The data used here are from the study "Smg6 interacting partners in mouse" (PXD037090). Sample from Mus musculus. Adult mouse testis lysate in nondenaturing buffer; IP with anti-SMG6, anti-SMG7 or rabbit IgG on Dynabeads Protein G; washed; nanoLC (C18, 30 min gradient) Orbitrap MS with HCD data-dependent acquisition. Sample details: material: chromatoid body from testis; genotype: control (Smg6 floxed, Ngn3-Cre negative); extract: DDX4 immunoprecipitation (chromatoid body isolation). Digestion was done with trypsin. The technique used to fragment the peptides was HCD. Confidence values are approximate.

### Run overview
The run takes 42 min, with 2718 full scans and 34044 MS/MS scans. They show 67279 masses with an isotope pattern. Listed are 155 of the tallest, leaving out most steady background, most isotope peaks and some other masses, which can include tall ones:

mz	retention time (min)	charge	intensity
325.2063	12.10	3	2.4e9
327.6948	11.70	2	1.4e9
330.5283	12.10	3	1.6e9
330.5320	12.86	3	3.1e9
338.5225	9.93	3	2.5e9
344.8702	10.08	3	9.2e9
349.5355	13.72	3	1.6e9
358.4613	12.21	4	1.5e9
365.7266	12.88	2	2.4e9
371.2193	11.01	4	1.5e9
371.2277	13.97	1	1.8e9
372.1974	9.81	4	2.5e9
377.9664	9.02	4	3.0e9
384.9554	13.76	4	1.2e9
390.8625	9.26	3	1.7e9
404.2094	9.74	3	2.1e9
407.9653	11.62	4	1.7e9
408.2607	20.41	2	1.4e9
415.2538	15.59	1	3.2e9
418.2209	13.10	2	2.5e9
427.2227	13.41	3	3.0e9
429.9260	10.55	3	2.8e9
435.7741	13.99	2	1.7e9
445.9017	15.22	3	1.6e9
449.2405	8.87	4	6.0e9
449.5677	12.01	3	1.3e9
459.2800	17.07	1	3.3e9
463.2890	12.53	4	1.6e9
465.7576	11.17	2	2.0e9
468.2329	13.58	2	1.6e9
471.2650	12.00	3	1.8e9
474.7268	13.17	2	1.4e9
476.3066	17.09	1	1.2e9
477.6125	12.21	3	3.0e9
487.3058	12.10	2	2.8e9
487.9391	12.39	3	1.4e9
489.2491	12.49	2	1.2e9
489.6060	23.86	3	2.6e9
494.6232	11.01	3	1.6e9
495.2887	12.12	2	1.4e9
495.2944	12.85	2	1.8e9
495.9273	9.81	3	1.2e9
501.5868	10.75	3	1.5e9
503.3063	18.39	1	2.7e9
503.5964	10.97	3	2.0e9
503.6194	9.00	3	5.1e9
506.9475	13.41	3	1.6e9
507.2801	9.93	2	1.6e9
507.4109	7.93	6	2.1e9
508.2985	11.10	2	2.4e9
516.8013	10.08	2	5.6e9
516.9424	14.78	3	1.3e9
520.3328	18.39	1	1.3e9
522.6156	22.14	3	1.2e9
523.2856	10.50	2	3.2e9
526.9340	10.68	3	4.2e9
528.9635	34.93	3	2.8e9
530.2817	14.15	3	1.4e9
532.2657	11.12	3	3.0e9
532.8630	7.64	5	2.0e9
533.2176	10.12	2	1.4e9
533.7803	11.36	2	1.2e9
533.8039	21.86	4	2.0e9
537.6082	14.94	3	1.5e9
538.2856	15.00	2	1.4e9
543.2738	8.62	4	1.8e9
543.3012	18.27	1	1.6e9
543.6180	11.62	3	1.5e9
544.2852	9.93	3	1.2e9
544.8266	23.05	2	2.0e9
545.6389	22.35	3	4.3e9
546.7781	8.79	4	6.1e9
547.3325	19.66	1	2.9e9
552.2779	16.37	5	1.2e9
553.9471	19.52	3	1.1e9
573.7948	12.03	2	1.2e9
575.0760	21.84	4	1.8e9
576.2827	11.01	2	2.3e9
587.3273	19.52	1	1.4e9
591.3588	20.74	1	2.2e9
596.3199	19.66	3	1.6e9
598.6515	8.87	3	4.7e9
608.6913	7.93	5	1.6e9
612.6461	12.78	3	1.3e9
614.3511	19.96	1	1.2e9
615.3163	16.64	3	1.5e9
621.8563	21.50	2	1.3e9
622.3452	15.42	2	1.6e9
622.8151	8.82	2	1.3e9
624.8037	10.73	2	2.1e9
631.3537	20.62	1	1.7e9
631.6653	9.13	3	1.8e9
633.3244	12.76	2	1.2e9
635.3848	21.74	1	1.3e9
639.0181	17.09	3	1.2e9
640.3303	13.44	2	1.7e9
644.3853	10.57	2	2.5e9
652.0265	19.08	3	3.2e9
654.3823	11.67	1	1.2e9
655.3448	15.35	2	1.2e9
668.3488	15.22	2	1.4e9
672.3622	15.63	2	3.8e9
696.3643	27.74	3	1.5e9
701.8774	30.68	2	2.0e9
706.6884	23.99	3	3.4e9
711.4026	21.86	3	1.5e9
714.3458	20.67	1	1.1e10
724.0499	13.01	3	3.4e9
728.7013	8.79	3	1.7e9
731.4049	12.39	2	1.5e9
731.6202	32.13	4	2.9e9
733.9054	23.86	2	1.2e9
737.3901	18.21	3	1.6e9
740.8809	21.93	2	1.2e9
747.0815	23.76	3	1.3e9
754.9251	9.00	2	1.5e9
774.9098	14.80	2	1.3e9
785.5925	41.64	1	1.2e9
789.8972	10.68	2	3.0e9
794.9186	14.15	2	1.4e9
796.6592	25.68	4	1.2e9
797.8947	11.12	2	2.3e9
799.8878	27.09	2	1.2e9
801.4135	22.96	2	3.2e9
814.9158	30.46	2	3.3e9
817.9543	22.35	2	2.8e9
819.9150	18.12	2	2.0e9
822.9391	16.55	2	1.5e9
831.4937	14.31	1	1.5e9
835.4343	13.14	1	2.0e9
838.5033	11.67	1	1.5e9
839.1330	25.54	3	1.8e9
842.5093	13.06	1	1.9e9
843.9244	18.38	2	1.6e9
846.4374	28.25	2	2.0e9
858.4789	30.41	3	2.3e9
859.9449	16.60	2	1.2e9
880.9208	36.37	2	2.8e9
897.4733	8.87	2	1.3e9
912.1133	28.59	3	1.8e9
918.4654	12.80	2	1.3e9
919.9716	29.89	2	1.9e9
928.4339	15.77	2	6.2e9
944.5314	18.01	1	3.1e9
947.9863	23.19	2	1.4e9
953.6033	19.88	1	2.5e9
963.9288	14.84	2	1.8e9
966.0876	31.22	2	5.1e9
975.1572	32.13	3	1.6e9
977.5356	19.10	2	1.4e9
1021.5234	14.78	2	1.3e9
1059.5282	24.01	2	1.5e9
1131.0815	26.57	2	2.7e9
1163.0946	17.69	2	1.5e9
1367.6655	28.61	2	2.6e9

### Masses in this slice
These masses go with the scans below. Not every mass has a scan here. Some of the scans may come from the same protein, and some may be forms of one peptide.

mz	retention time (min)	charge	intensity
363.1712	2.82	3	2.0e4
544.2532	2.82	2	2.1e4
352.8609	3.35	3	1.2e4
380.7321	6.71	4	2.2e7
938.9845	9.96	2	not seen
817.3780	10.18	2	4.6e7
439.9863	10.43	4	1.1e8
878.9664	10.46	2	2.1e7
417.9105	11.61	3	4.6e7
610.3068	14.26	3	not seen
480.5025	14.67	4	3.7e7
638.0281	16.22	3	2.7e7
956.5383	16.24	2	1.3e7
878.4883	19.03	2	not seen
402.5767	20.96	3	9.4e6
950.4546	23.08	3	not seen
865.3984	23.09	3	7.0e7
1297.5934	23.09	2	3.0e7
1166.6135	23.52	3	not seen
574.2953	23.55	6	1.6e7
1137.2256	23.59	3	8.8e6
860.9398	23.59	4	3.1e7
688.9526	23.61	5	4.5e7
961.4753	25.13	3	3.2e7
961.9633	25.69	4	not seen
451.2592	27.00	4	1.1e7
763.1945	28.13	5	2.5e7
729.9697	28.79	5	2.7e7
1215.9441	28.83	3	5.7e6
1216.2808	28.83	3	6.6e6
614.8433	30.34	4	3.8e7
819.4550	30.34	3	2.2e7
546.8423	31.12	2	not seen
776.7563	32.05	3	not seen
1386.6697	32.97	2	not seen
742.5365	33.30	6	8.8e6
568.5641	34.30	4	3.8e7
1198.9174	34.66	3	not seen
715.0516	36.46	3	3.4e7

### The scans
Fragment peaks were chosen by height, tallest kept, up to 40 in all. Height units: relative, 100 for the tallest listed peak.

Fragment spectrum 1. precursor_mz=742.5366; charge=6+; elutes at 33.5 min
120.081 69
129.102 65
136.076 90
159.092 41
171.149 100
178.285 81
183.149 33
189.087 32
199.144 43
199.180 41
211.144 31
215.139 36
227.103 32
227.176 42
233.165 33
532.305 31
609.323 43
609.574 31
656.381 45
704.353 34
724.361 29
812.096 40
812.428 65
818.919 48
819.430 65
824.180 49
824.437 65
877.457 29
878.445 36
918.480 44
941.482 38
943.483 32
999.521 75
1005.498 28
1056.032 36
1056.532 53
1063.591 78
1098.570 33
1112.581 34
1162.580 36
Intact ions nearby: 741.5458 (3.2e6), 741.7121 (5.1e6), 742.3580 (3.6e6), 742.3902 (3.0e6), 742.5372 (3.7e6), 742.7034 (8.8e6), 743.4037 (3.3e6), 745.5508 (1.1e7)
Putative IDs:
* MAVQFELEDLNMRPDPEPLLTEMIHEAAFRENTVGLHR as its M+1 isotope (0.60)
From: Mitochondrial-processing peptidase subunit alpha (Pmpca, Q9DC61), if the peptide is right
Annotation: 120.081 (immonium F) | 704.353 (y18^3+) | 812.096 (y21^3+) | 812.428 (y21^3+ M+1) | 818.919 (y14^2+) | 1005.498 (y17^2+) | 1056.032 (y18^2+) | 1056.532 (y18^2+ M+1) | 1063.591 (y9-18) | 1112.581 (y19^2+)

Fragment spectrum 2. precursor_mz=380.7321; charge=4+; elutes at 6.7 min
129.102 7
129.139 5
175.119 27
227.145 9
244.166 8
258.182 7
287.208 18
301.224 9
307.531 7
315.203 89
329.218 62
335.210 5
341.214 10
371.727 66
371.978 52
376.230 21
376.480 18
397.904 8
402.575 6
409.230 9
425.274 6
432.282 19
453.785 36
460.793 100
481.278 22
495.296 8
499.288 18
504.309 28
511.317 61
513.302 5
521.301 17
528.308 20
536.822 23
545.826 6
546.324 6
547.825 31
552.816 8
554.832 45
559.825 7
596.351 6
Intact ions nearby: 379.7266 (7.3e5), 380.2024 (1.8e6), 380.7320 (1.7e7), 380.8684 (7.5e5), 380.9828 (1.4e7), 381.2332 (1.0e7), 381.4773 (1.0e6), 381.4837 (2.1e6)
Putative IDs: unknown

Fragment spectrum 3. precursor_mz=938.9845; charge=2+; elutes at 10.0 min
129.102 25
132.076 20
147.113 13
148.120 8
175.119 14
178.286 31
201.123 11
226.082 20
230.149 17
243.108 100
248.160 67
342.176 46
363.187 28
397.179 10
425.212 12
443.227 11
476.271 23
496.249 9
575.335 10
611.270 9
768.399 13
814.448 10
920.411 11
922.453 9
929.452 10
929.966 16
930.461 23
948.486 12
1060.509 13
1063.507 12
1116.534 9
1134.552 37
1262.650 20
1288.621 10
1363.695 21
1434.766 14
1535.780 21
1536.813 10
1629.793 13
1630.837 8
Putative IDs:
* NQVTATKADGSTQVIDTK (0.99)
From: Dihydrolipoyl dehydrogenase, mitochondrial (Dld, O08749)
Annotation: 129.102 (y1-18) | 147.113 (y1) | 201.123 (VT internal) | 226.082 (b2-17) | 230.149 (y2-18) | 243.108 (b2) | 248.160 (y2) | 342.176 (b3) | 363.187 (y3) | 425.212 (b4-18) | 443.227 (b4) | 476.271 (y4) | 496.249 (b5-18) | 575.335 (y5) | 768.399 (y15^2+) | 814.448 (b8) | 929.452 (b9) | 929.966 (parent-18^2+) | 930.461 (parent-17^2+) | 948.486 (y9) | 1063.507 (y10) | 1116.534 (y11-18) | 1134.552 (y11) | 1262.650 (y12) | 1363.695 (y13) | 1434.766 (y14) | 1535.780 (y15) | 1629.793 (b16)

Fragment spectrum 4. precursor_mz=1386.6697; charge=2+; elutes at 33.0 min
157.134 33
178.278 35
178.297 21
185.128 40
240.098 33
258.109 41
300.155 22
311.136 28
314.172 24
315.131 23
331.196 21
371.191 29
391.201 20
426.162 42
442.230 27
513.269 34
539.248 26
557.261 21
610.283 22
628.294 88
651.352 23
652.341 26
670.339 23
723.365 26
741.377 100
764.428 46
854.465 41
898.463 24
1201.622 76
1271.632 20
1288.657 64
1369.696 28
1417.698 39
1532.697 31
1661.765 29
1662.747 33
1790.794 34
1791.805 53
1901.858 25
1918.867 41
Putative IDs:
* AIEQADLLQEEDESPRSVLEEMGLA (0.99)
From: AP-1 complex subunit sigma-1A (Ap1s1, P61967)
Annotation: 157.134 (a2) | 185.128 (b2) | 240.098 (EQ-18 internal) | 258.109 (EQ internal) | 300.155 (ADL internal) | 314.172 (b3) | 315.131 (QAD internal) | 371.191 (IEQ internal) | 391.201 (y4) | 442.230 (b4) | 513.269 (b5) | 610.283 (b6-18) | 628.294 (b6) | 723.365 (b7-18) | 741.377 (b7) | 854.465 (b8) | 1201.622 (y11) | 1271.632 (y12-17) | 1288.657 (y12) | 1417.698 (y13) | 1661.765 (y15) | 1790.794 (y16) | 1791.805 (y16 M+1) | 1901.858 (y17-17) | 1918.867 (y17)

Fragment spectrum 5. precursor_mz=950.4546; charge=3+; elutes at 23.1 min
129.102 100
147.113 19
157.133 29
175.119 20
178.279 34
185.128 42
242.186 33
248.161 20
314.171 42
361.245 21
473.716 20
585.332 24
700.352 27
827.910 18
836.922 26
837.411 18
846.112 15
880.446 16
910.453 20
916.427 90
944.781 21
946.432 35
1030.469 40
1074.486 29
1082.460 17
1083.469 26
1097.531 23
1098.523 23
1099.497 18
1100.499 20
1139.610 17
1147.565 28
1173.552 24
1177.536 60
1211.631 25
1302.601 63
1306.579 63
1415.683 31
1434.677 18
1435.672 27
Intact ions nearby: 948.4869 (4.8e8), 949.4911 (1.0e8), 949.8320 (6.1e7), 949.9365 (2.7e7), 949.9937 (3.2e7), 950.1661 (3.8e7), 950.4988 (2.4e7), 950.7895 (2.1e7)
Putative IDs:
* VRITDDMDQVELKEFNPNEQSWR (0.99)
From: DnaJ homolog subfamily A member 4 (Dnaja4, Q9JMC3)
Annotation: 175.119 (y1) | 242.186 (LK internal) | 473.716 (b8^2+) | 585.332 (b5) | 827.910 (b14-18^2+) | 836.922 (b14^2+) | 910.453 (b15^2+) | 916.427 (y7) | 944.781 (parent-17^3+) | 946.432 (b8) | 1030.469 (y8) | 1074.486 (b9) | 1173.552 (b10) | 1177.536 (y9) | 1302.601 (b11) | 1306.579 (y10) | 1415.683 (b12) | 1434.677 (y11) | 1435.672 (y11 M+1)

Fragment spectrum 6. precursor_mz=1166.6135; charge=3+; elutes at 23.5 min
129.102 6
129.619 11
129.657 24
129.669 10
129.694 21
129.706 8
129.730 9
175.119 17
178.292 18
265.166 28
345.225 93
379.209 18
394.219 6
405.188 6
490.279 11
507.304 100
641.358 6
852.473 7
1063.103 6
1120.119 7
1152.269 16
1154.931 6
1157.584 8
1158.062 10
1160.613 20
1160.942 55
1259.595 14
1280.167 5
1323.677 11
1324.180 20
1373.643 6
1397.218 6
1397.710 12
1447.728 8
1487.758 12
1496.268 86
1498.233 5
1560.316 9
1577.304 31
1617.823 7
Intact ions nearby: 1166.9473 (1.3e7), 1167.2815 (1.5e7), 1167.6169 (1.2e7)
Putative IDs: no peptide assigned

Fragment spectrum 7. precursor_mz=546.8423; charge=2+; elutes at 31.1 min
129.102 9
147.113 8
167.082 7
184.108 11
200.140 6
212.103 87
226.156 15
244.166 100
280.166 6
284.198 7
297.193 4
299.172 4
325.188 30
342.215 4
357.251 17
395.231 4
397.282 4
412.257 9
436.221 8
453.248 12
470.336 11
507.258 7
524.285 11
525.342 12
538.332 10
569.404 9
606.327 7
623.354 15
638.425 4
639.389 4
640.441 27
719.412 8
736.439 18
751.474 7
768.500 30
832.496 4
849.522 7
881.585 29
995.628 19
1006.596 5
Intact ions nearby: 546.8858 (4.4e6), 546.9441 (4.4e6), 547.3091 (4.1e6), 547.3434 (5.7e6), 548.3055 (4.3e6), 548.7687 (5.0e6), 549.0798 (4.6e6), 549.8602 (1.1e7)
Putative IDs:
* (pyro)-QKALPKSLPK (0.40)
From: Filensin (Bfsp1, A2AMT1), if the peptide is right
Annotation: 129.102 (y1-18) | 147.113 (y1) | 226.156 (y2-18) | 244.166 (y2) | 357.251 (y3) | 538.332 (parent-17^2+) | 719.412 (b7-17) | 736.439 (b7) | 832.496 (b8-17) | 849.522 (b8)

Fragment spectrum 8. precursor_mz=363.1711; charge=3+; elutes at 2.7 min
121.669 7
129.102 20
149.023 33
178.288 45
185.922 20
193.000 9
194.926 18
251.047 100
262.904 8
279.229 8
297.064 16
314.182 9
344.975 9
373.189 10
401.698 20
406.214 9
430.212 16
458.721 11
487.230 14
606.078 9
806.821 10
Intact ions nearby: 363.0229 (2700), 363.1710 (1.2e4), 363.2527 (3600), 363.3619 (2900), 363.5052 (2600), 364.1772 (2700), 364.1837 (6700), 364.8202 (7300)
Putative IDs:
* GGGGGGGGGGGRER (0.90)
From: Splicing factor U2AF 35 kDa subunit (U2af1, Q9D883)
Annotation: 373.189 (y8^2+) | 401.698 (y9^2+) | 430.212 (y10^2+) | 458.721 (y11^2+) | 487.230 (y12^2+)

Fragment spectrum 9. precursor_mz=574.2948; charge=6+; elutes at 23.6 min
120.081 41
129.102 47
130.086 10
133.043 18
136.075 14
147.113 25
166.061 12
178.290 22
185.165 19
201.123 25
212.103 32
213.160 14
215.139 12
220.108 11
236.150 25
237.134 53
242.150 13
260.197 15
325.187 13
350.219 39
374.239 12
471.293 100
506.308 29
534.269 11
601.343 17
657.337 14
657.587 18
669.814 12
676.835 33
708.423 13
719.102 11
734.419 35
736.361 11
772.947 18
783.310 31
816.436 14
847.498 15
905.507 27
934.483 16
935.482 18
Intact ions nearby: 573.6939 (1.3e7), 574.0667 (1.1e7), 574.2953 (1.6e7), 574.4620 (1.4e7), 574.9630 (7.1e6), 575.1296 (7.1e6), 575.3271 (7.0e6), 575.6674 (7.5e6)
Putative IDs:
* VHLVGIDIFTGKKYEDIC(cam)PSTHNMDVPNIK (0.90)
From: Eukaryotic translation initiation factor 5A-1 (Eif5a, P63242) (or a close relative)
Annotation: 120.081 (immonium F) | 129.102 (y1-18) | 130.086 (y1-17) | 133.043 (immonium C(cam)) | 136.075 (immonium Y) | 147.113 (y1) | 185.165 (LV-28 internal) | 212.103 (PN internal) | 213.160 (LV internal) | 236.150 (y4^2+) | 237.134 (b2) | 260.197 (y2) | 325.187 (PNI internal) | 350.219 (b3) | 374.239 (y3) | 471.293 (y4) | 506.308 (b5) | 534.269 (y9^2+) | 676.835 (y12^2+) | 734.419 (b7) | 847.498 (b8)

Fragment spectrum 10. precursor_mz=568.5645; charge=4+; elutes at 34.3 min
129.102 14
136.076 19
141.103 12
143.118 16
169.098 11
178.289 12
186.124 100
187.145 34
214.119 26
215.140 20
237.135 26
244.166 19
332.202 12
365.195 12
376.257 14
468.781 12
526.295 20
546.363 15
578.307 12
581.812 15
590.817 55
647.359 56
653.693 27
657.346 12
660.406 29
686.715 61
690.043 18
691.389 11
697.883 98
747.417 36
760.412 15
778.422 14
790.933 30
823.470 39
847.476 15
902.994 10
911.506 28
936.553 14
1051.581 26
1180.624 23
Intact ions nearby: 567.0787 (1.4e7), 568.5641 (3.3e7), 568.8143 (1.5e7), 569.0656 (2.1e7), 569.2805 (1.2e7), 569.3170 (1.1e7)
Putative IDs:
* NVVHQLSVTLEDLYNGITKK (0.99)
From: DnaJ homolog subfamily A member 4 (Dnaja4, Q9JMC3)
Annotation: 129.102 (y1-18) | 136.076 (immonium Y) | 186.124 (a2) | 187.145 (TL-28 internal) | 214.119 (b2) | 215.140 (TL internal) | 237.135 (VH internal) | 365.195 (VHQ internal) | 376.257 (y3) | 468.781 (y8^2+) | 526.295 (y9^2+) | 546.363 (y5) | 578.307 (b5) | 581.812 (y10-18^2+) | 590.817 (y10^2+) | 647.359 (y11^2+) | 653.693 (y17^3+) | 660.406 (y6) | 686.715 (y18^3+) | 691.389 (b6) | 697.883 (y12^2+) | 747.417 (y13^2+) | 760.412 (b7-18) | 778.422 (b7) | 790.933 (y14^2+) | 823.470 (y7) | 847.476 (y15^2+) | 902.994 (y16-17^2+) | 911.506 (y16^2+) | 936.553 (y8) | 1051.581 (y9) | 1180.624 (y10)

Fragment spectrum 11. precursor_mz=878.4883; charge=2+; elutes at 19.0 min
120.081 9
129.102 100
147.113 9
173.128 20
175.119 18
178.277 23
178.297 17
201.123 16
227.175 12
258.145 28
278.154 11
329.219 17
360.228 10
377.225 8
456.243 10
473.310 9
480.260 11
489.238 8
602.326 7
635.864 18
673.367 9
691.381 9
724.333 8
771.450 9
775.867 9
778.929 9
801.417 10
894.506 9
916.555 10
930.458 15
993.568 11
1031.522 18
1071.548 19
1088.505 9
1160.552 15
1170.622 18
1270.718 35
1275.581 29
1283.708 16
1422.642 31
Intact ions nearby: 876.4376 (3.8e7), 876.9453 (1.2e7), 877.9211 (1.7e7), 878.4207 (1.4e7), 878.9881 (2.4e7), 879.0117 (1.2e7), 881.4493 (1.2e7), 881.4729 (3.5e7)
Putative IDs:
* TVGVEPAADGKGVVVVMK (0.90)
From: Large ribosomal subunit protein eL28 (Rpl28, P41105)
Annotation: 129.102 (y1-18) | 147.113 (y1) | 173.128 (a2) | 201.123 (b2) | 258.145 (b3) | 278.154 (y2) | 377.225 (y3) | 635.864 (y13^2+) | 691.381 (y14-18^2+) | 916.555 (y9) | 1270.718 (y13)
Probably mixed in: GFKFDETEQALANER/2 at m/z 877.92, with 175.119 (y1) | 480.260 (b4) | 489.238 (y4) | 602.326 (y5) | 673.367 (y6) | 724.333 (b6) | 801.417 (y7) | 930.458 (y8) | 1160.552 (y10) | 1275.581 (y11) | 1422.642 (y12)

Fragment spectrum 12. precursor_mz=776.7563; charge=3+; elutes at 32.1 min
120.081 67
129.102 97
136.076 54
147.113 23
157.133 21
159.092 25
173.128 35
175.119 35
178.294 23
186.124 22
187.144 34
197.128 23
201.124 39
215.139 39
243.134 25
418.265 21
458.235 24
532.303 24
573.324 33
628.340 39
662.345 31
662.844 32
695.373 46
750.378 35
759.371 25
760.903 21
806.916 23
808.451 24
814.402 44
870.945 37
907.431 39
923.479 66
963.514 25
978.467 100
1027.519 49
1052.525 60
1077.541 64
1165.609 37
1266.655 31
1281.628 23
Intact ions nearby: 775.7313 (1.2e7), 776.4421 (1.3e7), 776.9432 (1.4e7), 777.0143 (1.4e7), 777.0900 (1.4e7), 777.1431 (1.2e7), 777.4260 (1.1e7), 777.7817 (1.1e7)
Putative IDs:
* GKNVVHQLSVTLEDLYNGITK (0.99)
From: DnaJ homolog subfamily A member 4 (Dnaja4, Q9JMC3)
Annotation: 129.102 (y1-18) | 136.076 (immonium Y) | 147.113 (y1) | 186.124 (b2) | 201.124 (y4-17^2+) | 418.265 (y4) | 532.303 (y5) | 573.324 (b11-18^2+) | 695.373 (y6) | 760.903 (b14^2+) | 808.451 (y7) | 923.479 (y8) | 1052.525 (y9) | 1165.609 (y10) | 1266.655 (y11)

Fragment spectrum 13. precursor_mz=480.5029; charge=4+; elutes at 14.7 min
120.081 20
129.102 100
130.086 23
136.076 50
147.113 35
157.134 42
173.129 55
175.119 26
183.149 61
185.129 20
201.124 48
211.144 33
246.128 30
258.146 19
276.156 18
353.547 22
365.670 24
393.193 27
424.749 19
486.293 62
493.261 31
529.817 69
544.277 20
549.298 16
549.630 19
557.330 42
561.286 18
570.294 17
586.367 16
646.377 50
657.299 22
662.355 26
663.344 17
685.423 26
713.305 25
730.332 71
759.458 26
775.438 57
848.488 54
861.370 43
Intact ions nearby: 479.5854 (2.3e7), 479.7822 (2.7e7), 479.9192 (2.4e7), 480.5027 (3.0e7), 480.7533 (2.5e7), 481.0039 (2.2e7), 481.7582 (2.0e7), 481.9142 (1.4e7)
Putative IDs:
* C(cam)IRNEGMPIYKAPLEK (0.99)
From: DnaJ homolog subfamily A member 4 (Dnaja4, Q9JMC3)
Annotation: 129.102 (y1-18) | 130.086 (y1-17) | 136.076 (immonium Y) | 147.113 (y1) | 183.149 (PI-28 internal) | 211.144 (PI internal) | 246.128 (a2) | 258.146 (y2-18) | 276.156 (y2) | 353.547 (y9^3+) | 365.670 (b6^2+) | 424.749 (y7^2+) | 486.293 (y4) | 529.817 (y9^2+) | 549.298 (y14^3+) | 549.630 (y14^3+ M+1) | 557.330 (y5) | 685.423 (y6) | 713.305 (b6-17) | 730.332 (b6) | 848.488 (y7) | 861.370 (b7)

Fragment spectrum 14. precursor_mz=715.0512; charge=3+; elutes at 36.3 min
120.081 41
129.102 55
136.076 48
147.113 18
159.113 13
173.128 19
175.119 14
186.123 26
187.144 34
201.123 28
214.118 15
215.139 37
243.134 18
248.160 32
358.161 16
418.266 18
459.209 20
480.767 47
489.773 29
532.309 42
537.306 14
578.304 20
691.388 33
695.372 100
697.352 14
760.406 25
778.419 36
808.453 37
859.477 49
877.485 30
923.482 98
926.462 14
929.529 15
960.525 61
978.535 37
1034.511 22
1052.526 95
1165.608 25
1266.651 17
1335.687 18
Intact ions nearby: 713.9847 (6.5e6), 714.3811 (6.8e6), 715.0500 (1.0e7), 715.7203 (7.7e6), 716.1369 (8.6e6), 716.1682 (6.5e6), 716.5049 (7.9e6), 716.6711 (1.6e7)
Compared with scan 10, the neutral mass is about 128.10 Da lighter. Shared peaks include scan 10's b2, b5, b6 and b7. Shifted by that mass: scan 10's y3 to 248.160 (y2 here), y5 to 418.266 (y4 here), y6 to 532.309 (y5 here), y7 to 695.372 (y6 here), y8 to 808.453 (y7 here).
Putative IDs:
* NVVHQLSVTLEDLYNGITK (0.99)
From: DnaJ homolog subfamily A member 4 (Dnaja4, Q9JMC3)
Annotation: 129.102 (y1-18) | 136.076 (immonium Y) | 147.113 (y1) | 186.123 (a2) | 187.144 (TL-28 internal) | 201.123 (y4-17^2+) | 214.118 (b2) | 215.139 (TL internal) | 243.134 (LE internal) | 248.160 (y2) | 358.161 (LED internal) | 418.266 (y4) | 459.209 (TLED internal) | 480.767 (b9-18^2+) | 489.773 (b9^2+) | 532.309 (y5) | 537.306 (b10-18^2+) | 578.304 (b5) | 691.388 (b6) | 695.372 (y6) | 760.406 (b7-18) | 778.419 (b7) | 808.453 (y7) | 859.477 (b8-18) | 877.485 (b8) | 923.482 (y8) | 960.525 (b9-18) | 978.535 (b9) | 1034.511 (y9-18) | 1052.526 (y9) | 1165.608 (y10) | 1266.651 (y11) | 1335.687 (b12)

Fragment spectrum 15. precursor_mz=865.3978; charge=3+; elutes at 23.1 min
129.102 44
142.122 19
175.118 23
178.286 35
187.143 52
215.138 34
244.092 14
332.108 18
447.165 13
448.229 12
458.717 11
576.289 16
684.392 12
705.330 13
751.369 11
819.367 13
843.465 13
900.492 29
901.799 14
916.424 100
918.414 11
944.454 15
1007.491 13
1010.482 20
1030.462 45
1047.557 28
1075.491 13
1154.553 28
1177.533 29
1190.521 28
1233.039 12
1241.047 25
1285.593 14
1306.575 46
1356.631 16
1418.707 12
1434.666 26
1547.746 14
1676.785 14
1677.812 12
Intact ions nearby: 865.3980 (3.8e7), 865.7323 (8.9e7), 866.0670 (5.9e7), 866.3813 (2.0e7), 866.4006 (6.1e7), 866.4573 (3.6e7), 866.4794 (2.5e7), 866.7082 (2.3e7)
Compared with scan 5, this peptide measures about 255.17 Da lighter. Recurring here: scan 5's y1, y7, y8, y9, y10 and y11.
Putative IDs:
* ITDDMDQVELKEFNPNEQSWR (0.99)
From: DnaJ homolog subfamily A member 4 (Dnaja4, Q9JMC3)
Annotation: 175.118 (y1) | 187.143 (a2) | 215.138 (b2) | 244.092 (DQ internal) | 332.108 (TDD internal) | 448.229 (y3) | 458.717 (y7^2+) | 576.289 (y4) | 705.330 (y5) | 819.367 (y6) | 916.424 (y7) | 1030.462 (y8) | 1075.491 (y17^2+) | 1177.533 (y9) | 1190.521 (y19^2+) | 1241.047 (y20^2+) | 1306.575 (y10) | 1434.666 (y11) | 1547.746 (y12) | 1676.785 (y13)
Probably mixed in: SC(cam)QAMFQQINDSFR/2 at m/z 866.38, with 447.165 (b4) | 751.369 (y6) | 1007.491 (y8) | 1154.553 (y9) | 1285.593 (y10) | 1356.631 (y11)

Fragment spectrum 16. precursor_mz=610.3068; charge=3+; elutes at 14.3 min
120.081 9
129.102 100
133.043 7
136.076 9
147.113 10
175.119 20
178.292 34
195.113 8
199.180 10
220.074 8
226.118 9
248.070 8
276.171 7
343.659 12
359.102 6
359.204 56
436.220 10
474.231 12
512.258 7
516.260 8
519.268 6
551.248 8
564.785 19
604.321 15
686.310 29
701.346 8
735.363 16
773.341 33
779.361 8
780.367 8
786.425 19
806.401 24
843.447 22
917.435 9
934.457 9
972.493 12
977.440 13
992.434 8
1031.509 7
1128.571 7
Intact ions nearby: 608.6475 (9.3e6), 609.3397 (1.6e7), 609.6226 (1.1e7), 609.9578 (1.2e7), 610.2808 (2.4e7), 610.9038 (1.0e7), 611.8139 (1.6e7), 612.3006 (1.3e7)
Putative IDs:
* KEEKADPPQAMNALMR (0.90)
From: Interleukin enhancer-binding factor 3 (Ilf3, Q9Z1X4)
Annotation: 175.119 (y1) | 512.258 (b9^2+) | 516.260 (y9^2+) | 564.785 (y10^2+) | 604.321 (y5) | 701.346 (b6) | 735.363 (y6) | 806.401 (y7) | 917.435 (y8-17) | 934.457 (y8) | 1031.509 (y9) | 1128.571 (y10)

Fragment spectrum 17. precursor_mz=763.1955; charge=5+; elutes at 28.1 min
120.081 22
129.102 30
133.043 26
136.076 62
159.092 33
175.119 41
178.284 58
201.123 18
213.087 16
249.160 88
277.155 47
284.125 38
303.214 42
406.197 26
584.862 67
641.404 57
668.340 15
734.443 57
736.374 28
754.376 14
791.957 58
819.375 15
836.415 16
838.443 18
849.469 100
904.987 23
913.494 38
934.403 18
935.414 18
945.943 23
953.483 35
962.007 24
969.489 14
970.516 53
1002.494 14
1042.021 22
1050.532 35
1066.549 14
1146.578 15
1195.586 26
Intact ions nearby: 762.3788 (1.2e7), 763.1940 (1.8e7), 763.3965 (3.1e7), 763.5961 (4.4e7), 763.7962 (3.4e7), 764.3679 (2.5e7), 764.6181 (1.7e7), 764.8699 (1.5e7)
Putative IDs:
* LYELDGLREGPIDLGAC(cam)NQDDWITAVRPVIEKR (0.90)
From: Ubiquitin carboxyl-terminal hydrolase isozyme L5 (Uchl5, Q9WUP7)
Annotation: 133.043 (immonium C(cam)) | 136.076 (immonium Y) | 159.092 (immonium W) | 175.119 (y1) | 249.160 (a2) | 277.155 (b2) | 284.125 (EGP internal) | 303.214 (y2) | 406.197 (b3) | 584.862 (y10^2+) | 641.404 (y11^2+) | 734.443 (y12^2+) | 736.374 (b13^2+) | 791.957 (y13^2+) | 849.469 (y14^2+) | 904.987 (y15-17^2+) | 913.494 (y15^2+) | 962.007 (y16-17^2+) | 970.516 (y16^2+) | 1042.021 (y17-17^2+) | 1050.532 (y17^2+) | 1146.578 (b10)

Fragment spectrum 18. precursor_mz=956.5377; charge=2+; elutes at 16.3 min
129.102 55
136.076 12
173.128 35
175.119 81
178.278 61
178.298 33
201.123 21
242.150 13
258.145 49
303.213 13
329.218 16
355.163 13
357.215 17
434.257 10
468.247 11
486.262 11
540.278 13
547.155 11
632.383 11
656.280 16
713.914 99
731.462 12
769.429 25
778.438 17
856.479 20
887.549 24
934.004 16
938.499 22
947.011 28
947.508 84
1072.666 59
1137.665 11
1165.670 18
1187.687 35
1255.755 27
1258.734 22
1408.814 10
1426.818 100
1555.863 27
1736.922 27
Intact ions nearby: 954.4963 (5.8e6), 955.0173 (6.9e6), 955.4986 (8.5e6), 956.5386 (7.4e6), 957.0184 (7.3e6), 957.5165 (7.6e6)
Against scan 11, this peptide measures about 156.10 Da heavier. Shared peaks include that scan's b2 and b3. Shifted by that mass, divided by the ion's charge: that scan's y1 to 303.213 (y2 here), y2 to 434.257 (y3 here), y9 to 1072.666 (y10 here), y13 to 1426.818 (y14 here), y13^2+ to 713.914 (y14^2+ here).
Putative IDs:
* TVGVEPAADGKGVVVVMKR (0.99)
From: Large ribosomal subunit protein eL28 (Rpl28, P41105)
Annotation: 173.128 (a2) | 175.119 (y1) | 201.123 (b2) | 258.145 (b3) | 303.213 (y2) | 329.218 (a4) | 355.163 (PAAD internal) | 357.215 (b4) | 434.257 (y3) | 468.247 (b5-18) | 486.262 (b5) | 540.278 (PAADGK internal) | 632.383 (y5) | 713.914 (y14^2+) | 731.462 (y6) | 769.429 (y15-18^2+) | 778.438 (y15^2+) | 856.479 (y17^2+) | 887.549 (y8) | 1072.666 (y10) | 1187.687 (y11) | 1258.734 (y12) | 1408.814 (y14-18) | 1426.818 (y14) | 1555.863 (y15)

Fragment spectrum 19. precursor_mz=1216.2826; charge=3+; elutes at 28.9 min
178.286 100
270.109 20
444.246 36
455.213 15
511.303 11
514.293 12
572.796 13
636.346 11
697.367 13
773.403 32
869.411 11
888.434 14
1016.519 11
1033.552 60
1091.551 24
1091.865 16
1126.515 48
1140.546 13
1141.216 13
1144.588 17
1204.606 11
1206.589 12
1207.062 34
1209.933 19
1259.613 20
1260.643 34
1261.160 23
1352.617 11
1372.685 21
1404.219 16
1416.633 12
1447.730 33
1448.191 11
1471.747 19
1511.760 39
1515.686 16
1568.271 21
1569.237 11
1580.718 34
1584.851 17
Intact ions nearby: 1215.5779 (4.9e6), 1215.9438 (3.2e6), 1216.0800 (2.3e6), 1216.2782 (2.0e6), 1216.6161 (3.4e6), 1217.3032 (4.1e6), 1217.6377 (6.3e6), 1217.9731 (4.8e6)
Putative IDs:
* ILFHGEGDQEPELDPGDVIIVLDQKDHSVFQR as its M+1 isotope (0.90)
From: DnaJ homolog subfamily A member 4 (Dnaja4, Q9JMC3)
Annotation: 270.109 (DPG internal) | 455.213 (PELD internal) | 511.303 (b4) | 572.796 (y9^2+) | 636.346 (y5) | 697.367 (b6) | 773.403 (y6) | 869.411 (b8) | 888.434 (y7) | 1016.519 (y8) | 1033.552 (y18^2+) | 1126.515 (b10) | 1140.546 (y30^3+) | 1144.588 (y9) | 1209.933 (parent-18^3+) | 1259.613 (y10) | 1260.643 (y22^2+) | 1352.617 (b12) | 1372.685 (y11) | 1471.747 (y12) | 1568.271 (y28^2+) | 1580.718 (b14) | 1584.851 (y13)

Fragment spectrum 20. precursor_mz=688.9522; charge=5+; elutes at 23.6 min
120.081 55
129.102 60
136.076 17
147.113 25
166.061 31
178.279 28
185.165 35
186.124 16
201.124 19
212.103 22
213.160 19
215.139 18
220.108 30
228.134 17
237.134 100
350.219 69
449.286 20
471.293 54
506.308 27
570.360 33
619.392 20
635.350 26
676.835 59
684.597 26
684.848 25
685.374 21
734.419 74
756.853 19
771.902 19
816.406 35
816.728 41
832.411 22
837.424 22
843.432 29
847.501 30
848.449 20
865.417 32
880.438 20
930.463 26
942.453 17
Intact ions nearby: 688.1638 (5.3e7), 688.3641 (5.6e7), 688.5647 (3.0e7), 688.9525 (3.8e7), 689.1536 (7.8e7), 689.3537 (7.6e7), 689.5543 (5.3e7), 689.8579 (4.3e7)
The same neutral mass as scan 9, in a different charge state and at about the same time. Shared peaks include that scan's b2, b3, b5, b7, b8, y1, y4 and y12^2+.
Putative IDs:
* VHLVGIDIFTGKKYEDIC(cam)PSTHNMDVPNIK (0.90)
From: Eukaryotic translation initiation factor 5A-1 (Eif5a, P63242) (or a close relative)
Annotation: 120.081 (immonium F) | 129.102 (y1-18) | 136.076 (immonium Y) | 147.113 (y1) | 185.165 (LV-28 internal) | 186.124 (GK internal) | 212.103 (PN internal) | 213.160 (LV internal) | 228.134 (NI internal) | 237.134 (b2) | 350.219 (b3) | 449.286 (b4) | 471.293 (y4) | 506.308 (b5) | 570.360 (y5) | 619.392 (b6) | 676.835 (y12^2+) | 734.419 (b7) | 756.853 (y13^2+) | 847.501 (b8) | 865.417 (y22^3+) | 930.463 (y8)

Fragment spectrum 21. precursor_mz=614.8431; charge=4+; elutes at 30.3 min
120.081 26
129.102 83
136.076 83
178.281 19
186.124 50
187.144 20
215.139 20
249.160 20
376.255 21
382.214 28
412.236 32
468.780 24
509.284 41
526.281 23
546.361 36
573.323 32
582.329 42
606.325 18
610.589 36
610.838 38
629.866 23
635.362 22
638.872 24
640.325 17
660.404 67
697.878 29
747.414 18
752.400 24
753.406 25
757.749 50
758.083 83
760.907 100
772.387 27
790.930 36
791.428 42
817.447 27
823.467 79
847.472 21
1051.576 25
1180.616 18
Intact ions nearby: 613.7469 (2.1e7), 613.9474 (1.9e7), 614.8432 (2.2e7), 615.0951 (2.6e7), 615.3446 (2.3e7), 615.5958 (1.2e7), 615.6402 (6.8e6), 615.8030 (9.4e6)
Relative to scan 12, the neutral mass is about 128.10 Da heavier. Recurring here: that scan's b2 and b14^2+. Shifted by that mass: that scan's y4 to 546.361 (y5 here), y5 to 660.404 (y6 here), y6 to 823.467 (y7 here), y8 to 1051.576 (y9 here), y9 to 1180.616 (y10 here).
Putative IDs:
* GKNVVHQLSVTLEDLYNGITKK (0.99)
From: DnaJ homolog subfamily A member 4 (Dnaja4, Q9JMC3)
Annotation: 129.102 (y1-18) | 136.076 (immonium Y) | 186.124 (b2) | 187.144 (TL-28 internal) | 215.139 (TL internal) | 376.255 (y3) | 382.214 (b7^2+) | 412.236 (y7^2+) | 468.780 (y8^2+) | 546.361 (y5) | 573.323 (b11-18^2+) | 582.329 (b11^2+) | 610.589 (parent-17^4+) | 610.838 (parent-17^4+ M+1) | 629.866 (b12-18^2+) | 635.362 (b6) | 638.872 (b12^2+) | 660.404 (y6) | 697.878 (y12^2+) | 747.414 (y13^2+) | 752.400 (b14-17^2+) | 757.749 (y20^3+) | 758.083 (y20^3+ M+1) | 760.907 (b14^2+) | 790.930 (y14^2+) | 791.428 (y14^2+ M+1) | 817.447 (b15^2+) | 823.467 (y7) | 847.472 (y15^2+) | 1051.576 (y9) | 1180.616 (y10)

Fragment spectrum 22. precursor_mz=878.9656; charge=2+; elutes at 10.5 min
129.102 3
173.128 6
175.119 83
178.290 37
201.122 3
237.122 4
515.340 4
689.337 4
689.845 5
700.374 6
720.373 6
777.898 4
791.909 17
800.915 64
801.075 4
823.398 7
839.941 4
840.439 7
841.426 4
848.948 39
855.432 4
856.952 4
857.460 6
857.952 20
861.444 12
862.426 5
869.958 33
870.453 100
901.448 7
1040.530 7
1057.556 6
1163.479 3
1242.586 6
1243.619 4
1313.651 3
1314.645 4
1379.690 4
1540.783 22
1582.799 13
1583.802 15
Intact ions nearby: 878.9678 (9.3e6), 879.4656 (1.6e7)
Putative IDs:
* SIGTANRPMGAGEALRR (0.90)
From: Interleukin enhancer-binding factor 3 (Ilf3, Q9Z1X4)
Annotation: 173.128 (a2) | 175.119 (y1) | 201.122 (b2) | 515.340 (y4) | 700.374 (b7) | 791.909 (b16^2+) | 869.958 (parent-18^2+) | 870.453 (parent-17^2+) | 1040.530 (y10-17) | 1057.556 (y10) | 1242.586 (b13) | 1582.799 (b16) | 1583.802 (b16 M+1)

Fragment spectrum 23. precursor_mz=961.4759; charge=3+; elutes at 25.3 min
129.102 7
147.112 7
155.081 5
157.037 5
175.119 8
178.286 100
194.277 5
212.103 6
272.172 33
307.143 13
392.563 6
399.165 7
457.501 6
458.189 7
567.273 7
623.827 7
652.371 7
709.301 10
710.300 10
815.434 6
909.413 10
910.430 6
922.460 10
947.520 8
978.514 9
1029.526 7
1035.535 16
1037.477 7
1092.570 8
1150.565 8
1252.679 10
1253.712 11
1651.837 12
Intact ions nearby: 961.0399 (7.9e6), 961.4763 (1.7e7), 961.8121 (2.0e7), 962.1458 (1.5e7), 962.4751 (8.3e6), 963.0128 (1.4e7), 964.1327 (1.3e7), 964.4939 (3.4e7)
Putative IDs:
* GMQVHIQQIGPGMVQQIQTVC(cam)IEC(cam)K (0.90)
From: DnaJ homolog subfamily A member 4 (Dnaja4, Q9JMC3)
Annotation: 129.102 (y1-18) | 147.112 (y1) | 212.103 (GPG internal) | 307.143 (y2) | 399.165 (b4-17) | 567.273 (y9-17^2+) | 623.827 (b12^2+) | 709.301 (y5) | 909.413 (y7) | 922.460 (b8) | 978.514 (b18-18^2+) | 1029.526 (b19-17^2+) | 1035.535 (b9) | 1037.477 (y8) | 1092.570 (b10) | 1150.565 (y9)

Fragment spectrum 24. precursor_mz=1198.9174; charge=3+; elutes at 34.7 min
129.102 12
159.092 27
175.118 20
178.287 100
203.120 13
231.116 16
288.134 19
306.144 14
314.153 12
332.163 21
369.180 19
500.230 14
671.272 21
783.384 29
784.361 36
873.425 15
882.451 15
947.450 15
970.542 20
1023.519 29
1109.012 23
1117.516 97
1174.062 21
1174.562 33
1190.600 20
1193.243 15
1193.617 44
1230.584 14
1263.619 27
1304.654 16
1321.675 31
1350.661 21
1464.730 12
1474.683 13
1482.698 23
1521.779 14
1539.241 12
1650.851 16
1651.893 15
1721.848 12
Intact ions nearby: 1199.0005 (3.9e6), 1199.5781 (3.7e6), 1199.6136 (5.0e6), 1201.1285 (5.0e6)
Putative IDs:
* MVTWLNQNFLLPEDSNVQNSPFHVC(cam)FTSLR as its M+1 isotope (0.55)
* MVTWLNQN(deam)FLLPEDSNVQNSPFHVC(cam)FTSLR (0.20)
* MVTWLN(deam)QNFLLPEDSNVQNSPFHVC(cam)FTSLR (0.10)
From: BBSome complex member BBS2 (Bbs2, Q9CWF6)
Annotation, assuming the first: 159.092 (immonium W) | 175.118 (y1) | 203.120 (a2) | 231.116 (b2) | 288.134 (TW internal) | 314.153 (b3-18) | 332.163 (b3) | 500.230 (b4-18) | 783.384 (y6) | 873.425 (b7) | 882.451 (y7) | 1109.012 (y19-17^2+) | 1117.516 (y19^2+) | 1174.062 (y20^2+) | 1174.562 (y20^2+ M+1) | 1230.584 (y21^2+) | 1263.619 (y10) | 1350.661 (y11)

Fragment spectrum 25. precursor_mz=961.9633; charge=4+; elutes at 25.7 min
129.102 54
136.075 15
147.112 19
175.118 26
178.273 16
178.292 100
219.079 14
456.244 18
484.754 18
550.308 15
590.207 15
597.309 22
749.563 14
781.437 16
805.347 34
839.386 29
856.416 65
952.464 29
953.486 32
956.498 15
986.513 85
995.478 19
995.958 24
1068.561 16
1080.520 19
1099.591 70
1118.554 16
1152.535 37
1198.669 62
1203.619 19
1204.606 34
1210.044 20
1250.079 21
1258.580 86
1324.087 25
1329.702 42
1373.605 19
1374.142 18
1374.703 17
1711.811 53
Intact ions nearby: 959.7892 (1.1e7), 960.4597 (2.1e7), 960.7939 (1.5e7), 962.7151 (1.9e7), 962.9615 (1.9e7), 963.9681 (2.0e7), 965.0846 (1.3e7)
Putative IDs:
* RVLEC(cam)LASGIVMPDGSGIYDPC(cam)EKEATDAIGHLDR (0.90)
From: Interleukin enhancer-binding factor 3 (Ilf3, Q9Z1X4)
Annotation: 136.075 (immonium Y) | 175.118 (y1) | 456.244 (b8-18^2+) | 484.754 (b9-18^2+) | 550.308 (b10^2+) | 597.309 (y5) | 781.437 (y7) | 839.386 (y23^3+) | 856.416 (y15^2+) | 986.513 (b9) | 1068.561 (y10) | 1080.520 (y19^2+) | 1099.591 (b10) | 1152.535 (y21^2+) | 1198.669 (b11) | 1210.044 (y22^2+) | 1250.079 (y23-17^2+) | 1258.580 (y23^2+) | 1324.087 (y24^2+) | 1329.702 (b12) | 1373.605 (y25^2+) | 1711.811 (y15)

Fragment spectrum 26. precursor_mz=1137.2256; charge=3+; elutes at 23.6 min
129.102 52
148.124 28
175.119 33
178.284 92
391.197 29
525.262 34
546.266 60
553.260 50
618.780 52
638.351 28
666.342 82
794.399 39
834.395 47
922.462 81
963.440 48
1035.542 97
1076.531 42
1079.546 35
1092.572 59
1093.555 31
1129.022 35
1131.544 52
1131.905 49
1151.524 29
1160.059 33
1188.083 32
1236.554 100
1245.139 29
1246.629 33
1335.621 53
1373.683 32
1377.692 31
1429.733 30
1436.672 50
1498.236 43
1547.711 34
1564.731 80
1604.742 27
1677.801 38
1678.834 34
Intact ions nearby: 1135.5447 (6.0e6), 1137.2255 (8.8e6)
Compared with scan 23, this peptide measures about 527.25 Da heavier. Recurring here: that scan's b8, b9 and b10. Shifted by that mass: scan 23's y2 to 834.395 (y7 here), y5 to 1236.554 (y10 here), y7 to 1436.672 (y12 here), y8 to 1564.731 (y13 here), y9 to 1677.801 (y14 here).
Putative IDs:
* GMQVHIQQIGPGMVQQIQTVC(cam)IEC(cam)KGQGER (0.99)
From: DnaJ homolog subfamily A member 4 (Dnaja4, Q9JMC3)
Annotation: 175.119 (y1) | 525.262 (a5) | 546.266 (y5) | 553.260 (b5) | 618.780 (y10^2+) | 638.351 (a6) | 666.342 (b6) | 794.399 (b7) | 834.395 (y7) | 922.462 (b8) | 963.440 (y8) | 1035.542 (b9) | 1076.531 (y9) | 1092.572 (b10) | 1131.544 (parent-17^3+) | 1188.083 (y21^2+) | 1236.554 (y10) | 1246.629 (b12) | 1335.621 (y11) | 1377.692 (b13) | 1436.672 (y12) | 1547.711 (y13-17) | 1564.731 (y13) | 1677.801 (y14)

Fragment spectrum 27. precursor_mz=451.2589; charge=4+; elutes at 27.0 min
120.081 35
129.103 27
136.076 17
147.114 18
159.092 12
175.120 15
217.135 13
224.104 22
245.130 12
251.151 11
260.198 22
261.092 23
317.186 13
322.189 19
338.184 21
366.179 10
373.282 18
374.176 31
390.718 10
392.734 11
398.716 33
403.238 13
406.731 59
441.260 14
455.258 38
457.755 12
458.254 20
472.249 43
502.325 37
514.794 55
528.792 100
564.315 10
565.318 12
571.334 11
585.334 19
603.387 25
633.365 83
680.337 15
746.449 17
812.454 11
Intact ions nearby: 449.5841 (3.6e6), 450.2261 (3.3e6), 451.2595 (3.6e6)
Putative IDs:
* RKHNYLPFIMELLK (0.99)
From: Ubiquitin carboxyl-terminal hydrolase isozyme L5 (Uchl5, Q9WUP7)
Annotation: 120.081 (immonium F) | 129.103 (y1-18) | 136.076 (immonium Y) | 147.114 (y1) | 217.135 (PF-28 internal) | 245.130 (PF internal) | 260.198 (y2) | 261.092 (ME internal) | 317.186 (y5^2+) | 373.282 (y3) | 374.176 (IME internal) | 406.731 (b6^2+) | 455.258 (b7^2+) | 502.325 (y4) | 528.792 (b8^2+) | 585.334 (b9^2+) | 633.365 (y5) | 746.449 (y6) | 812.454 (b6)

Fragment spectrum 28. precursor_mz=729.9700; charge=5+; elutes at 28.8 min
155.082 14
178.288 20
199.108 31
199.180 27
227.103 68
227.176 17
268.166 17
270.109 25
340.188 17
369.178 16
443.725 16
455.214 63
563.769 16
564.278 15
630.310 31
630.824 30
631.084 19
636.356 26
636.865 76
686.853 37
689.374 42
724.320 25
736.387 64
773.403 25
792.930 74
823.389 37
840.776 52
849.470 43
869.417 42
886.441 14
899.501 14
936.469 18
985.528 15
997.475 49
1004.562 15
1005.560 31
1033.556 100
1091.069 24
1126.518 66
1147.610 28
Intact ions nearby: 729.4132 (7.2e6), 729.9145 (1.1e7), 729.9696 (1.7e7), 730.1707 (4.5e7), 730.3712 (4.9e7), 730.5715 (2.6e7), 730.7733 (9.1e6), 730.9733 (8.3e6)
Putative IDs:
* ILFHGEGDQEPELDPGDVIIVLDQKDHSVFQR (0.90)
From: DnaJ homolog subfamily A member 4 (Dnaja4, Q9JMC3)
Annotation: 155.082 (PG internal) | 199.108 (EP-28 internal) | 199.180 (a2) | 227.103 (EP internal) | 227.176 (b2) | 270.109 (DPG internal) | 340.188 (PEL internal) | 369.178 (PGDV internal) | 455.214 (PELD internal) | 564.278 (y9-17^2+) | 630.310 (y10^2+) | 686.853 (y11^2+) | 689.374 (y18^3+) | 736.387 (y12^2+) | 773.403 (y6) | 792.930 (y13^2+) | 840.776 (y22^3+) | 849.470 (y14^2+) | 869.417 (b8) | 997.475 (b9) | 1033.556 (y18^2+) | 1091.069 (y19^2+) | 1126.518 (b10) | 1147.610 (y20^2+)

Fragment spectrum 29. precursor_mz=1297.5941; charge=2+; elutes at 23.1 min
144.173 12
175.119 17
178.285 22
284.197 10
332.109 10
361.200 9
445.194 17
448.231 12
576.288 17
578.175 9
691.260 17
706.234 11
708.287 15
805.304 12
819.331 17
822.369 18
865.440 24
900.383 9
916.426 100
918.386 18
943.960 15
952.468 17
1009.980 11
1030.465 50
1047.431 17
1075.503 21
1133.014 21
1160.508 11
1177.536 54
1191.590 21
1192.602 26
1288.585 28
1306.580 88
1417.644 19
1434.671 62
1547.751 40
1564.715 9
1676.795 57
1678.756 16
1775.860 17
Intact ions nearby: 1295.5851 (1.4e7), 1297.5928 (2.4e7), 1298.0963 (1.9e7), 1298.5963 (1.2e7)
The same neutral mass as scan 15, at another charge and at about the same time. Recurring here: scan 15's y7, y8, y9, y10, y11, y12, y13 and y17^2+.
Putative IDs:
* ITDDMDQVELKEFNPNEQSWR (0.99)
From: DnaJ homolog subfamily A member 4 (Dnaja4, Q9JMC3)
Annotation: 175.119 (y1) | 332.109 (TDD internal) | 361.200 (y2) | 445.194 (b4) | 448.231 (y3) | 576.288 (y4) | 691.260 (b6) | 900.383 (b8-18) | 916.426 (y7) | 918.386 (b8) | 943.960 (y15-17^2+) | 952.468 (y15^2+) | 1009.980 (y16^2+) | 1030.465 (y8) | 1047.431 (b9) | 1075.503 (y17^2+) | 1133.014 (y18^2+) | 1160.508 (b10) | 1177.536 (y9) | 1306.580 (y10) | 1417.644 (b12) | 1434.671 (y11) | 1547.751 (y12) | 1564.715 (b13) | 1676.795 (y13) | 1678.756 (b14) | 1775.860 (y14)

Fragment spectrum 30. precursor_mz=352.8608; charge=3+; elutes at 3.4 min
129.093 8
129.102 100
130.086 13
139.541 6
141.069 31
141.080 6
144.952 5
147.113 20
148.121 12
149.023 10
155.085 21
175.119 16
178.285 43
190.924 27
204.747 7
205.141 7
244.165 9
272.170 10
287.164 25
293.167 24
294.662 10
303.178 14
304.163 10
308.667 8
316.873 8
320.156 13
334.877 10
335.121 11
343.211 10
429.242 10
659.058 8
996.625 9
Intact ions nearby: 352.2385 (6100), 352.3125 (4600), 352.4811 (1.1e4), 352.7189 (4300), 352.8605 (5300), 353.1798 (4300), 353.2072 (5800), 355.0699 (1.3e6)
Putative IDs: no peptide assigned

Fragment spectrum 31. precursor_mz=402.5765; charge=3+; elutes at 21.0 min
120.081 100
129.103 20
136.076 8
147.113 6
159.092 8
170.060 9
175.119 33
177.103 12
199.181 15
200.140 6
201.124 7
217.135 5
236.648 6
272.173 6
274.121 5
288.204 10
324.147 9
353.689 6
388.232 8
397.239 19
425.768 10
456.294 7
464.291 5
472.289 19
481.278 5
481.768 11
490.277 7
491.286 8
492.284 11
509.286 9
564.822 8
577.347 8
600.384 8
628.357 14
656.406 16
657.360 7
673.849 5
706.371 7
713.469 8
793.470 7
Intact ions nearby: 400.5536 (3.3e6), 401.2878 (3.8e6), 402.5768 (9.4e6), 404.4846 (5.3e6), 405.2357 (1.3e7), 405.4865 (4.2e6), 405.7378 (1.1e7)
Putative IDs:
* IIWHSLALPR (0.99)
From: BBSome complex member BBS5 (Bbs5, Q9CZQ9)
Annotation: 159.092 (immonium W) | 175.119 (y1) | 199.181 (a2) | 272.173 (y2) | 388.232 (y7-18^2+) | 397.239 (y7^2+) | 456.294 (y4) | 481.768 (y8-17^2+) | 490.277 (y8^2+) | 656.406 (y6) | 793.470 (y7)

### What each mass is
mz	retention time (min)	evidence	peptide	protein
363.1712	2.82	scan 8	GGGGGGGGGGGRER	U2af1
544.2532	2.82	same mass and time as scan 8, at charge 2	GGGGGGGGGGGRER	U2af1
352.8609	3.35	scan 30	unassigned	-
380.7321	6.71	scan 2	unassigned	-
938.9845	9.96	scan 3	NQVTATKADGSTQVIDTK	Dld
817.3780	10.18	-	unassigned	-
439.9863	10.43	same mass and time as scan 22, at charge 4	SIGTANRPMGAGEALRR	Ilf3
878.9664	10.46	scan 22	SIGTANRPMGAGEALRR	Ilf3
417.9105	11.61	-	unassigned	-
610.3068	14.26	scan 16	KEEKADPPQAMNALMR	Ilf3
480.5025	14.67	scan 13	C(cam)IRNEGMPIYKAPLEK	Dnaja4
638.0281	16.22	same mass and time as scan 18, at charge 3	TVGVEPAADGKGVVVVMKR	Rpl28
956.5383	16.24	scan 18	TVGVEPAADGKGVVVVMKR	Rpl28
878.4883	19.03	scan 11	TVGVEPAADGKGVVVVMK	Rpl28
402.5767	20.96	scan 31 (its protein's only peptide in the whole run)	IIWHSLALPR	Bbs5 (rests on one peptide)
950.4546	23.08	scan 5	VRITDDMDQVELKEFNPNEQSWR	Dnaja4
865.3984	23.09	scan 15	ITDDMDQVELKEFNPNEQSWR	Dnaja4
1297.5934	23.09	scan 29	ITDDMDQVELKEFNPNEQSWR	Dnaja4
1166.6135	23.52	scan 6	unassigned	-
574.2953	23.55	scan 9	VHLVGIDIFTGKKYEDIC(cam)PSTHNMDVPNIK	Eif5a (or a close relative)
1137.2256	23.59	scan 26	GMQVHIQQIGPGMVQQIQTVC(cam)IEC(cam)KGQGER	Dnaja4
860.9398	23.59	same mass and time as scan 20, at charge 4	VHLVGIDIFTGKKYEDIC(cam)PSTHNMDVPNIK	Eif5a (or a close relative)
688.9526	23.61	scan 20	VHLVGIDIFTGKKYEDIC(cam)PSTHNMDVPNIK	Eif5a (or a close relative)
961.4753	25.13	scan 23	GMQVHIQQIGPGMVQQIQTVC(cam)IEC(cam)K	Dnaja4
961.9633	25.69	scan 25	RVLEC(cam)LASGIVMPDGSGIYDPC(cam)EKEATDAIGHLDR	Ilf3
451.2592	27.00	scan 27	RKHNYLPFIMELLK	Uchl5
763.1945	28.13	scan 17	LYELDGLREGPIDLGAC(cam)NQDDWITAVRPVIEKR	Uchl5
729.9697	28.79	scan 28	ILFHGEGDQEPELDPGDVIIVLDQKDHSVFQR	Dnaja4
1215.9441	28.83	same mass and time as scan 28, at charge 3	ILFHGEGDQEPELDPGDVIIVLDQKDHSVFQR	Dnaja4
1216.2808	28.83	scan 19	ILFHGEGDQEPELDPGDVIIVLDQKDHSVFQR as its M+1 isotope	Dnaja4
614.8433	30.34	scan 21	GKNVVHQLSVTLEDLYNGITKK	Dnaja4
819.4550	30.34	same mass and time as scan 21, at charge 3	GKNVVHQLSVTLEDLYNGITKK	Dnaja4
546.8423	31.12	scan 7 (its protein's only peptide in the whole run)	(pyro)-QKALPKSLPK (only a guess)	Bfsp1, if the peptide is right (rests on one peptide)
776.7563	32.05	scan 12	GKNVVHQLSVTLEDLYNGITK	Dnaja4
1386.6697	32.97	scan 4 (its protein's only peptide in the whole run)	AIEQADLLQEEDESPRSVLEEMGLA	Ap1s1 (rests on one peptide)
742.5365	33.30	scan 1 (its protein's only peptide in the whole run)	MAVQFELEDLNMRPDPEPLLTEMIHEAAFRENTVGLHR as its M+1 isotope (uncertain)	Pmpca, if the peptide is right (rests on one peptide)
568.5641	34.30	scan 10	NVVHQLSVTLEDLYNGITKK	Dnaja4
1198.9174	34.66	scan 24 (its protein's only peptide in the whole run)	MVTWLNQNFLLPEDSNVQNSPFHVC(cam)FTSLR as its M+1 isotope (uncertain)	Bbs2 (rests on one peptide)
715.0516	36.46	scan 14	NVVHQLSVTLEDLYNGITK	Dnaja4

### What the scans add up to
- Scans 5, 10, 12, 13, 14, 15, 19, 21, 23, 26, 28 and 29: 10 peptides of DnaJ homolog subfamily A member 4 (Dnaja4, Q9JMC3). These scans cover residues 105-126, 158-187, 223-254, 303-318 and 353-375 of its 397 residues.
- Scans 11 and 18: 2 peptides of Large ribosomal subunit protein eL28 (Rpl28, P41105). These scans cover residues 48-66 of its 137 residues.
- Scans 16, 22 and 25: 3 peptides of Interleukin enhancer-binding factor 3 (Ilf3, Q9Z1X4). These scans cover residues 258-308 and 393-408 of its 898 residues.
- Scans 17 and 27: 2 peptides of Ubiquitin carboxyl-terminal hydrolase isozyme L5 (Uchl5, Q9WUP7). These scans cover residues 175-207 and 288-301 of its 329 residues.